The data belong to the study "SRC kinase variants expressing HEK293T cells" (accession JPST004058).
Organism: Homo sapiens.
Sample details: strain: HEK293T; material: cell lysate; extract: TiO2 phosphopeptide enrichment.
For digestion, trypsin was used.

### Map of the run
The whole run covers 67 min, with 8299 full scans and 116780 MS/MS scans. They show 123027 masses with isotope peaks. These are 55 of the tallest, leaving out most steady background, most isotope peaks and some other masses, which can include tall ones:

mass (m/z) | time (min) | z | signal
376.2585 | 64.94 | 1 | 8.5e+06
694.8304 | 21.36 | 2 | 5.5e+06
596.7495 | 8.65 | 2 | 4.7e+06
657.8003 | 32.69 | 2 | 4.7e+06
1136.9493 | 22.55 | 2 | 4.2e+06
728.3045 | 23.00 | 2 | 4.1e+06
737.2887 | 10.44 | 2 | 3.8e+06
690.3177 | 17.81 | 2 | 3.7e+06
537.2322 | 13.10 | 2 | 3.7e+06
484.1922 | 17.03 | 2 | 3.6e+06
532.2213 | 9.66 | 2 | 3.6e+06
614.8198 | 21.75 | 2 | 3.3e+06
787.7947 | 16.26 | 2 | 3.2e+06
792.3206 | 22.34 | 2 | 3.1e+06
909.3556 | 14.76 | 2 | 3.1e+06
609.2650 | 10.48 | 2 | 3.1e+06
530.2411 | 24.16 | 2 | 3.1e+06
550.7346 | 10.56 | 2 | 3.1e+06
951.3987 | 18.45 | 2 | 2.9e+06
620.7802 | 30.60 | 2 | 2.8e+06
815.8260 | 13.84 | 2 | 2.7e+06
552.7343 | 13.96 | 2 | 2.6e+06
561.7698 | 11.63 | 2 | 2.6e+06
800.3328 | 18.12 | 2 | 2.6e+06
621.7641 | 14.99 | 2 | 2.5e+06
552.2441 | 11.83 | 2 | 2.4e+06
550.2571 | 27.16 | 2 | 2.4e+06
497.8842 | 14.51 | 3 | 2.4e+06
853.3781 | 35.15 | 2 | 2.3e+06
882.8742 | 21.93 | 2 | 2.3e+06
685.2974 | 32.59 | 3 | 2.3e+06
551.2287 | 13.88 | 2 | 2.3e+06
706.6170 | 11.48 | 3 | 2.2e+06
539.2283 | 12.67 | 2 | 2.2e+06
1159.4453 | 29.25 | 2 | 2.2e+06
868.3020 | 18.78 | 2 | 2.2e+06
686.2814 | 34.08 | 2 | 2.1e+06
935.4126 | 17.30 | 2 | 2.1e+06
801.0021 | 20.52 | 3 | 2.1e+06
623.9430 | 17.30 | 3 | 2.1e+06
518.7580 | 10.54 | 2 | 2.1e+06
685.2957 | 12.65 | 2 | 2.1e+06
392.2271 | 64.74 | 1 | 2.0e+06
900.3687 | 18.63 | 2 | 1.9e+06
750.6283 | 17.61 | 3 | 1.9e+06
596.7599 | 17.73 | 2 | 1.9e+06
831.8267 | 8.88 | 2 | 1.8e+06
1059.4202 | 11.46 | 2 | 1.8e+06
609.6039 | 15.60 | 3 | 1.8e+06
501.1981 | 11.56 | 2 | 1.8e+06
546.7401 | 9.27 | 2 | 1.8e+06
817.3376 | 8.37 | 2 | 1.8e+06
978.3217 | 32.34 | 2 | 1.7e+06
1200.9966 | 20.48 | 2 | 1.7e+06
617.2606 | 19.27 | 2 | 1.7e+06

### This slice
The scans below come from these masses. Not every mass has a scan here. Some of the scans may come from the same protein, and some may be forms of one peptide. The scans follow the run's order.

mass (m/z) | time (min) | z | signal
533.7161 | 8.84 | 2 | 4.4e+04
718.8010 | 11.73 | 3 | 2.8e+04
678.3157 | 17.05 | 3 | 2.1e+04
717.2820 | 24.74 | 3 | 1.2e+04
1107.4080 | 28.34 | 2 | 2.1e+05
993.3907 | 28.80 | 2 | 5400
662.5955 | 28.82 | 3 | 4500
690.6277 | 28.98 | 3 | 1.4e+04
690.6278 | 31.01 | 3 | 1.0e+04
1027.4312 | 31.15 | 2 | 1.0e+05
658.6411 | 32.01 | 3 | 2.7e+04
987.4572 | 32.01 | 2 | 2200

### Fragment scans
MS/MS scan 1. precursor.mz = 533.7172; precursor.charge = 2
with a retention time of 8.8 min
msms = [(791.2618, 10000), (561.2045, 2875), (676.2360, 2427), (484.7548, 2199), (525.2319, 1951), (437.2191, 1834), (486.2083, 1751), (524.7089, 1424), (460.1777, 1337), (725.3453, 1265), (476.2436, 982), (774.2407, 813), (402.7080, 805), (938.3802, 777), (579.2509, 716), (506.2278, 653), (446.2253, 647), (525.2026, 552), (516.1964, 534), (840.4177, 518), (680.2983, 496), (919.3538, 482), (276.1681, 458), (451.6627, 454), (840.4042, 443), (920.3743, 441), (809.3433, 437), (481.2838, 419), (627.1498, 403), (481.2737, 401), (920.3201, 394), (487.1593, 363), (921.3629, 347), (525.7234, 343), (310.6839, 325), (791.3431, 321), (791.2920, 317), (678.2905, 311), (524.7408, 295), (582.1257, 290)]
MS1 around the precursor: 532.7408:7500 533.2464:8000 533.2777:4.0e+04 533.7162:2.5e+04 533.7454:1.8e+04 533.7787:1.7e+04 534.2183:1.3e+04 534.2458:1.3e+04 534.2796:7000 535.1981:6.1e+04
Interpreted peaks:
| m/z | ion |
|---|---|
| 276.1681 | b2 |
| 451.6627 | b7-H2O^2 |
| 460.1777 | y7^2 |
| 487.1593 | y3-NH3 |
| 506.2278 | b4 |
| 524.7089 | precursor-H2O^2 |
| 525.2026 | precursor-NH3^2 |
| 561.2045 | y4 |
| 676.2360 | y5 |
| 774.2407 | y6-NH3 |
| 791.2618 | y6 |
| 919.3538 | y7 |
| 920.3201 | b7 |
What it could be: {"FKDDGNY(+79.97)K": "very high, 99%"}
Protein: Green fluorescent protein (GFP, P42212, Aequorea victoria)

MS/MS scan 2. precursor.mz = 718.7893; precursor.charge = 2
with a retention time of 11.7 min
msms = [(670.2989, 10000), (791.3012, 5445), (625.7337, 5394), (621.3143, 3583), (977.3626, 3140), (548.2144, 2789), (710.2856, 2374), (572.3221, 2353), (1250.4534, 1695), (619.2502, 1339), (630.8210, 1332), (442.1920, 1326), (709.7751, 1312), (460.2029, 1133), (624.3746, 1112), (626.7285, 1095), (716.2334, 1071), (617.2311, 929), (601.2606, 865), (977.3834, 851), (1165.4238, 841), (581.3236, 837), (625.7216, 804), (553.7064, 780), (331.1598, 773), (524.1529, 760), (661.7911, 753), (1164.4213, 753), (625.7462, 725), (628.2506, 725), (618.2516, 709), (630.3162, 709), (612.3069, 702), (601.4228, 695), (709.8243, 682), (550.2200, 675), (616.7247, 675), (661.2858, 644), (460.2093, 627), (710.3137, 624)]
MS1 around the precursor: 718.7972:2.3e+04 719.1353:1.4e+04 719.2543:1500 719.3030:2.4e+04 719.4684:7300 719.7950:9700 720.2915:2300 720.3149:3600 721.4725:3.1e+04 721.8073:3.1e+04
Interpreted peaks:
| m/z | ion |
|---|---|
| 331.1598 | b4 |
| 442.1920 | b5-H2O |
| 460.2029 | b5 |
| 548.2144 | y4 |
| 553.7064 | y10^2 |
| 616.7247 | y12-H2O^2 |
| 617.2311 | y12-NH3^2 |
| 619.2502 | y5 |
| 625.7337 | y12^2 |
| 628.2506 | b7-H2O |
| 709.7751 | precursor-H2O^2 |
| 791.3012 | y7 |
| 977.3626 | y9 |
| 1250.4534 | y12 |
What it could be: {"SVSGEGEGDATY(+79.97)GK": "moderate, 70%", "something else": "very low, 30%"}
Protein: Green fluorescent protein (GFP, P42212, Aequorea victoria), if the peptide is right

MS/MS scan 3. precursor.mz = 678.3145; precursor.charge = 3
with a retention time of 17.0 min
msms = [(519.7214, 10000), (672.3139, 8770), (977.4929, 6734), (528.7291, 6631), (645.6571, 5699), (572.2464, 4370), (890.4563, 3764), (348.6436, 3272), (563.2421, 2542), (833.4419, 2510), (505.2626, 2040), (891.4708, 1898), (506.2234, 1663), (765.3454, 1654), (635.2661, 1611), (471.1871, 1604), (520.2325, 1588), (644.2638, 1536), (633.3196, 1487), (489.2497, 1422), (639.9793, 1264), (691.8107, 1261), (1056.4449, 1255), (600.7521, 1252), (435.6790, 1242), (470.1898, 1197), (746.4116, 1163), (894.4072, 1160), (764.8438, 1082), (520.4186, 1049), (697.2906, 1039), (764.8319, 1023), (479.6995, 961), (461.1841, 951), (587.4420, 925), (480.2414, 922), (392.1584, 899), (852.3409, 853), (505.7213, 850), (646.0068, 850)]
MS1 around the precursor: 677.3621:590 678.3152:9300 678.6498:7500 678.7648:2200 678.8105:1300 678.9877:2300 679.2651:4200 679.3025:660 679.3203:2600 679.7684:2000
Interpreted peaks:
| m/z | ion |
|---|---|
| 348.6436 | b5^2 |
| 392.1584 | b6^2 |
| 435.6790 | b7^2 |
| 470.1898 | b8-H2O^2 |
| 480.2414 | y9-H2O^2 |
| 489.2497 | y9^2 |
| 505.2626 | y4 |
| 519.7214 | b9-H2O^2 |
| 528.7291 | b9^2 |
| 563.2421 | b4-H2O |
| 572.2464 | b10^2 |
| 600.7521 | b11^2 |
| 633.3196 | y5 |
| 635.2661 | b12-H2O^2 |
| 644.2638 | b12^2 |
| 645.6571 | precursor-H3PO4^3 |
| 672.3139 | precursor-H2O^3 |
| 691.8107 | b13-H2O^2 |
| 746.4116 | y6 |
| 764.8438 | b14^2 |
| 765.3454 | b14^2 isotope |
| 833.4419 | y7 |
| 852.3409 | b7-H2O |
| 890.4563 | y8 |
| 977.4929 | y9 |
| 1056.4449 | b9 |
What it could be: {"RRS(+79.97)TDSSSVSGSLQQETK": "low, 60%", "RRST(+79.97)DSSSVSGSLQQETK": "very low, 25%", "RRSTDS(+79.97)SSVSGSLQQETK": "very low, 10%", "RRSTDSS(+79.97)SVSGSLQQETK": "very low, 5%"}
Positional isomers that this scan does not fully resolve.
Protein: Caspase activity and apoptosis inhibitor 1 (CAAP1, Q9H8G2)

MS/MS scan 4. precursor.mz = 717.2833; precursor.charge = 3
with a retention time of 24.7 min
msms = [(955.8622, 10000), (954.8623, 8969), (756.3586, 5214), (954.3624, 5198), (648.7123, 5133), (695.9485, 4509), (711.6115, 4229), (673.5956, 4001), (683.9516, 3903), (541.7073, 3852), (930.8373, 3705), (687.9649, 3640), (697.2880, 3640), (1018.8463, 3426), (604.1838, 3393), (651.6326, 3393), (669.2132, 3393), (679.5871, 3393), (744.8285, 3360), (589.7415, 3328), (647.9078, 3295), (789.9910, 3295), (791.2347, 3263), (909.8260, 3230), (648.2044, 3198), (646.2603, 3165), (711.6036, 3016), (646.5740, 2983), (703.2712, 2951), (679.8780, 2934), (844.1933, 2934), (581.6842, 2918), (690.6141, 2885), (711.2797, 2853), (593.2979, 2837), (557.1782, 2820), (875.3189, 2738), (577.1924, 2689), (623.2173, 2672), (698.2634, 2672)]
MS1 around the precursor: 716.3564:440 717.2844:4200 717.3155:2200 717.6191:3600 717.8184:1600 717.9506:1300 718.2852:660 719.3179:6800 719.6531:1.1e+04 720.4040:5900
Interpreted peaks:
| m/z | ion |
|---|---|
| 593.2979 | y5 |
| 648.2044 | b9^2 |
| 679.5871 | y15^3 |
| 695.9485 | precursor-CH4SO^3 |
| 711.2797 | precursor-H2O^3 |
| 711.6036 | precursor-NH3^3 |
| 711.6115 | precursor-H2O^3 isotope |
| 756.3586 | y6 |
| 954.3624 | y14^2 |
| 954.8623 | y14^2 isotope |
What it could be: {"LEY(+79.97)NY(+79.97)NSHNVYIM(+15.99)ADK": "moderate, 75%", "LEYNY(+79.97)NS(+79.97)HNVYIM(+15.99)ADK": "very low, 5%", "something else": "very low, 20%"}
Positional isomers that this scan does not fully resolve.
Protein: Green fluorescent protein (GFP, P42212, Aequorea victoria)

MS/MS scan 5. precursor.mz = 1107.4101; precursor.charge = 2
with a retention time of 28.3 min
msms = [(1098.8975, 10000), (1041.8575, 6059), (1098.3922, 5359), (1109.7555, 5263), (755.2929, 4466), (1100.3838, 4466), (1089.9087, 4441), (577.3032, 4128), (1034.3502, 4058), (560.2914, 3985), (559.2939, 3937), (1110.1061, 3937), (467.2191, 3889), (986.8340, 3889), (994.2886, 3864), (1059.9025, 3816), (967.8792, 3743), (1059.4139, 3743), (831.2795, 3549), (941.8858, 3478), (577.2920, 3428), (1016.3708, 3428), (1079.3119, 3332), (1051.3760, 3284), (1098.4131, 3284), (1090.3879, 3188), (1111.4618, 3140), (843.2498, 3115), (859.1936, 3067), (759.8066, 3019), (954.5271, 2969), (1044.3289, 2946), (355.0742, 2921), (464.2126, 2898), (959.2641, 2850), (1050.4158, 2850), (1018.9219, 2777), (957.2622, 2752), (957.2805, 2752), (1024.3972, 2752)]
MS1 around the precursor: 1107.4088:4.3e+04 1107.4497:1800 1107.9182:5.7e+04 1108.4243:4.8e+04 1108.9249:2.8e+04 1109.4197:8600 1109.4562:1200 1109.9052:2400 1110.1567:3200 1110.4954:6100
Interpreted peaks:
| m/z | ion |
|---|---|
| 464.2126 | y4 |
| 559.2939 | y5-H2O |
| 577.3032 | y5 |
| 843.2498 | b5 |
| 957.2805 | b6 |
| 1034.3502 | b15^2 |
| 1041.8575 | y15-H2O^2 |
| 1098.3922 | precursor-H2O^2 |
| 1098.8975 | precursor-NH3^2 |
What it could be: {"LEY(+79.97)NY(+79.97)NS(+79.97)HNVYIMADK": "very low, 35%", "something else": "moderate, 65%"}
Protein: Green fluorescent protein (GFP, P42212, Aequorea victoria), if the peptide is right

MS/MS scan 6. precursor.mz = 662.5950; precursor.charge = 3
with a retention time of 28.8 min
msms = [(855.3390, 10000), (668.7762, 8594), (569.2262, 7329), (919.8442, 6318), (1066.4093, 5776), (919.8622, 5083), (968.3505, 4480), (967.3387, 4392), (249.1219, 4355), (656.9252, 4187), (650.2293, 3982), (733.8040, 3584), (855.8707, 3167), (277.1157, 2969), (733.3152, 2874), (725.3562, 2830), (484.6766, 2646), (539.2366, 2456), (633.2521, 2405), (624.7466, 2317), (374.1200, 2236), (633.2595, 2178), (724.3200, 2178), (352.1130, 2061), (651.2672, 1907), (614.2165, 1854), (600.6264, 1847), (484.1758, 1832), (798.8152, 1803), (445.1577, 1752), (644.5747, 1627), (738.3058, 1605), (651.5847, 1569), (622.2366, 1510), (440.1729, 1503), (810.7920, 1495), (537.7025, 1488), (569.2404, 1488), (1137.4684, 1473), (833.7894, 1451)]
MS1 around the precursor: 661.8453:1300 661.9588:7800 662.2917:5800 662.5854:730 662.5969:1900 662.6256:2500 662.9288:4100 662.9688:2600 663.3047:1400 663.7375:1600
Interpreted peaks:
| m/z | ion |
|---|---|
| 249.1219 | a2 |
| 277.1157 | b2 |
| 374.1200 | internal EDE |
| 445.1577 | internal DEEA |
| 484.1758 | y7^2 |
| 569.2262 | y9^2 |
| 622.2366 | a5 |
| 624.7466 | y10-NH3^2 |
| 633.2595 | y10^2 |
| 650.2293 | b5 |
| 656.9252 | precursor-NH3^3 |
| 668.7762 | y11^2 |
| 724.3200 | y6 |
| 855.3390 | y14^2 |
| 919.8622 | y15^2 |
| 967.3387 | y7 |
| 968.3505 | y7 isotope |
| 1066.4093 | y8 |
| 1137.4684 | y9 |
What it could be: {"FEDEEAQAVY(+79.97)WHSSAH": "very high, 99%"}
Protein: Threonine--tRNA ligase 1, cytoplasmic (TARS1, P26639)

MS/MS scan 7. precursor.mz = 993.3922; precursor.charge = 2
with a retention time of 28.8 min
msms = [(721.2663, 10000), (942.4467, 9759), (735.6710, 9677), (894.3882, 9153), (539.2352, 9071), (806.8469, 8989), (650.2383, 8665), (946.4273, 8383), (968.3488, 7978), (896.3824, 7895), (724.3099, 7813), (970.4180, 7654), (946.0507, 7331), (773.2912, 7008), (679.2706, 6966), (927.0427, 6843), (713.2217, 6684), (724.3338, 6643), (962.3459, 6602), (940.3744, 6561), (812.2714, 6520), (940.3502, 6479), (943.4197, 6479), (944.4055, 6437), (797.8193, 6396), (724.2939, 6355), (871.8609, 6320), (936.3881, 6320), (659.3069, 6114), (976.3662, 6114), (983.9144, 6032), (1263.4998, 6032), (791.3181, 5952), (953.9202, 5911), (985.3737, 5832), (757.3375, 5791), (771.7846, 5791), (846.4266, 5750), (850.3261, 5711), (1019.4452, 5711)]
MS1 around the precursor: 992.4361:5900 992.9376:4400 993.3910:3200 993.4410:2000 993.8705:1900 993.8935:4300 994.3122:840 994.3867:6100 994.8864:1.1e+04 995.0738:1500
Interpreted peaks:
| m/z | ion |
|---|---|
| 650.2383 | b5 |
| 721.2663 | b6 |
| 724.2939 | y12-H2O^2 |
| 724.3099 | y6 |
| 797.8193 | y13^2 |
| 944.4055 | precursor-H3PO4^2 |
| 1019.4452 | b9 |
What it could be: {"FEDEEAQAVY(+79.97)WHSSAH": "very low, 15%", "FEDEEAQAVYWHS(+79.97)SAH": "very low, 15%", "FEDEEAQAVYWHSS(+79.97)AH": "very low, 5%", "something else": "moderate, 65%"}
Positional isomers that this scan does not fully resolve.
Protein: Threonine--tRNA ligase 1, cytoplasmic (TARS1, P26639), if the peptide is right

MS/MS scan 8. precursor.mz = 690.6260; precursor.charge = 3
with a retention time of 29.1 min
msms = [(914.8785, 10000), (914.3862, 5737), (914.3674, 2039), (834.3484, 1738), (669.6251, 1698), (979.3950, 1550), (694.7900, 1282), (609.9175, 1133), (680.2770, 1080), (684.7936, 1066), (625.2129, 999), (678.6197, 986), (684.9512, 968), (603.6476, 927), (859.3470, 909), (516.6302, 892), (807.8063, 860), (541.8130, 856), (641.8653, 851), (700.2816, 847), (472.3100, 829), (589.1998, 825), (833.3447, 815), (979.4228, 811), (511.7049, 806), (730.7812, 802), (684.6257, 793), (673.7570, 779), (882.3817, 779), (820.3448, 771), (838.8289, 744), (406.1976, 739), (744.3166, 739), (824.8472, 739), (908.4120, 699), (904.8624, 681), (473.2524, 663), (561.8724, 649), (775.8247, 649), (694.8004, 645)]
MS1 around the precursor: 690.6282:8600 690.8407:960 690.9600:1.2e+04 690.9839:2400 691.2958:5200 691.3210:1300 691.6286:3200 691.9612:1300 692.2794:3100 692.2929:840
Interpreted peaks:
| m/z | ion |
|---|---|
| 406.1976 | b3 |
| 609.9175 | y14^3 |
| 684.6257 | precursor-H2O^3 |
| 684.9512 | precursor-NH3^3 |
| 730.7812 | b11-NH3^2 |
| 775.8247 | y12^2 |
| 904.8624 | b14^2 |
| 914.3674 | y14^2 |
What it could be: {"LEYNYNSHNVY(+79.97)IM(+15.99)ADK": "low, 50%", "LEYNY(+79.97)NSHNVYIM(+15.99)ADK": "very low, 35%", "something else": "very low, 15%"}
Positional isomers that this scan does not fully resolve.
Protein: Green fluorescent protein (GFP, P42212, Aequorea victoria)

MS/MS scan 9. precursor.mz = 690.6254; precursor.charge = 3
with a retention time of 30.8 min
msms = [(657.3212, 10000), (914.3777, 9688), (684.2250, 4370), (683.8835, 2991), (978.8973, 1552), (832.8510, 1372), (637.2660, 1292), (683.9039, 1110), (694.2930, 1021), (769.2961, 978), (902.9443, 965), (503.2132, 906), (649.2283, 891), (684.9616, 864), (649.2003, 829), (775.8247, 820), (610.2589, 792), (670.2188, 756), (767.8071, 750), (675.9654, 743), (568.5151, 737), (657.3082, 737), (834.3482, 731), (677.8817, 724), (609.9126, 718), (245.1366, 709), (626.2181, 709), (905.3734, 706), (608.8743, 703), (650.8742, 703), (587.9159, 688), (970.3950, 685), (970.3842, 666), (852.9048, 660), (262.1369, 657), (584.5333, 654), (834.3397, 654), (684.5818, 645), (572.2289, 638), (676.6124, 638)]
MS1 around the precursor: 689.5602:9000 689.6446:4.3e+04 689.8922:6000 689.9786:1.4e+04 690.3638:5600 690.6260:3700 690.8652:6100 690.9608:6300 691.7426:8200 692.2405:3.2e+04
Interpreted peaks:
| m/z | ion |
|---|---|
| 262.1369 | y2 |
| 503.2132 | b4-NH3 |
| 637.2660 | y10^2 |
| 684.9616 | precursor-NH3^3 |
| 694.2930 | y11^2 |
| 775.8247 | y12^2 |
| 832.8510 | y13^2 |
| 905.3734 | y14-H2O^2 |
| 914.3777 | y14^2 |
| 970.3842 | y15-NH3^2 |
| 978.8973 | y15^2 |
What it could be: {"LEYNYNSHNVY(+79.97)IM(+15.99)ADK": "high, 85%", "something else": "very low, 15%"}
Protein: Green fluorescent protein (GFP, P42212, Aequorea victoria)

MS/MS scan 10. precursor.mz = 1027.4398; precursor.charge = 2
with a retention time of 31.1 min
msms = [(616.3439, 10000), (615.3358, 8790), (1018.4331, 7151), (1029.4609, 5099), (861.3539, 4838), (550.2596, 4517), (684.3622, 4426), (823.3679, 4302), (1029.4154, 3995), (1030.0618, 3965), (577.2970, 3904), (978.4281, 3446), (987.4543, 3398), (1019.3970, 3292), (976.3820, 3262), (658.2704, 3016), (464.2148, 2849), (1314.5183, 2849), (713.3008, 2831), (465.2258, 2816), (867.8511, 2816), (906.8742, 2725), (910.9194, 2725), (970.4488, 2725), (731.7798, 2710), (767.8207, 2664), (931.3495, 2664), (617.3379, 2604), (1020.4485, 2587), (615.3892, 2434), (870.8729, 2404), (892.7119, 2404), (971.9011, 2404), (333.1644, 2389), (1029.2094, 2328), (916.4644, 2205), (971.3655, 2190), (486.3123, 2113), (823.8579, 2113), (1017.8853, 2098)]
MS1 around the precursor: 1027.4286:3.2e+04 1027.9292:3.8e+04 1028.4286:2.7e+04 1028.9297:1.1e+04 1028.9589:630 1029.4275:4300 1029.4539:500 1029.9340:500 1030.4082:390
Interpreted peaks:
| m/z | ion |
|---|---|
| 464.2148 | y4 |
| 577.2970 | y5 |
| 767.8207 | y12^2 |
| 861.3539 | b13^2 |
| 1018.4331 | precursor-H2O^2 |
| 1314.5183 | b10 |
What it could be: {"LEYNYNS(+79.97)HNVYIMADK": "high, 85%", "something else": "very low, 15%"}
Protein: Green fluorescent protein (GFP, P42212, Aequorea victoria)

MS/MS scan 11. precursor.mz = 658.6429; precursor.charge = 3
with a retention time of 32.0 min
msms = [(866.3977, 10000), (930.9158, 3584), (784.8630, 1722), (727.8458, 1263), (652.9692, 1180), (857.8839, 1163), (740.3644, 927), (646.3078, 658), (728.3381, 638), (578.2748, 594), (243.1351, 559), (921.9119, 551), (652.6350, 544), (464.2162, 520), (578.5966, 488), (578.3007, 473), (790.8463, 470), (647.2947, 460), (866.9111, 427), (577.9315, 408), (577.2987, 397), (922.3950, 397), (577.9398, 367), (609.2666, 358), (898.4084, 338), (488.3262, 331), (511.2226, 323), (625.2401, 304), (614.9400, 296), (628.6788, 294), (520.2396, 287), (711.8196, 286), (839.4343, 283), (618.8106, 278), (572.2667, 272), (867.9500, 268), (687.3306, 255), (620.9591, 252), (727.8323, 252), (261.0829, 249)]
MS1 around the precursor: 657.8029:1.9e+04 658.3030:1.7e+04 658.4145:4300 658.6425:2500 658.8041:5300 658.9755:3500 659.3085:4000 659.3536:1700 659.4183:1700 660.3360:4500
Compared with scan 10, this peptide measures about 79.96 Da lighter. Recurring here: scan 10's y4 and y5. Shifted by that mass, divided by the ion's charge: that scan's y12^2 to 727.8458.
Interpreted peaks:
| m/z | ion |
|---|---|
| 243.1351 | b2 |
| 464.2162 | y4 |
| 511.2226 | b8^2 |
| 520.2396 | b4 |
| 577.2987 | y5 |
| 577.9315 | y14^3 |
| 609.2666 | b10-NH3^2 |
| 646.3078 | y11^2 |
| 652.6350 | precursor-H2O^3 |
| 652.9692 | precursor-NH3^3 |
| 727.8458 | y12^2 |
| 740.3644 | y6 |
| 784.8630 | y13^2 |
| 839.4343 | y7 |
| 857.8839 | y14-NH3^2 |
| 866.3977 | y14^2 |
| 921.9119 | y15-H2O^2 |
| 922.3950 | y15-NH3^2 |
| 930.9158 | y15^2 |
What it could be: {"LEYNYNSHNVYIMADK": "very high, 99%"}
Protein: Green fluorescent protein (GFP, P42212, Aequorea victoria)

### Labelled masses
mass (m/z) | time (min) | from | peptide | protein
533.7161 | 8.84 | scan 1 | FKDDGNY(+79.97)K | GFP
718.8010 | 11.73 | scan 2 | SVSGEGEGDATY(+79.97)GK (uncertain) | GFP, if the peptide is right
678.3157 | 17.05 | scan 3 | RRS(+79.97)TDSSSVSGSLQQETK (site uncertain) | CAAP1
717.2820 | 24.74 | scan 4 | LEY(+79.97)NY(+79.97)NSHNVYIM(+15.99)ADK (site uncertain) | GFP
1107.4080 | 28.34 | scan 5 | LEY(+79.97)NY(+79.97)NS(+79.97)HNVYIMADK (only a guess) | GFP, if the peptide is right
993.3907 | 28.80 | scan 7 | FEDEEAQAVY(+79.97)WHSSAH (only a guess) | TARS1, if the peptide is right
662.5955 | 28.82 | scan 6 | FEDEEAQAVY(+79.97)WHSSAH | TARS1
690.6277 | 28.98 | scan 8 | LEYNYNSHNVY(+79.97)IM(+15.99)ADK (site uncertain) | GFP
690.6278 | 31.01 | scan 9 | LEYNYNSHNVY(+79.97)IM(+15.99)ADK | GFP
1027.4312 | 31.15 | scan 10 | LEYNYNS(+79.97)HNVYIMADK | GFP
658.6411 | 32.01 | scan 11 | LEYNYNSHNVYIMADK | GFP
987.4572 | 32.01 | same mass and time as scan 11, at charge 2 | LEYNYNSHNVYIMADK | GFP

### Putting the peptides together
- Scans 1, 4, 8, 9, 10 and 11: 2 peptides of Green fluorescent protein (GFP, P42212, Aequorea victoria). These scans cover residues 100-107 and 141-156 of its 238 residues. Scans 2 and 5 may belong here too.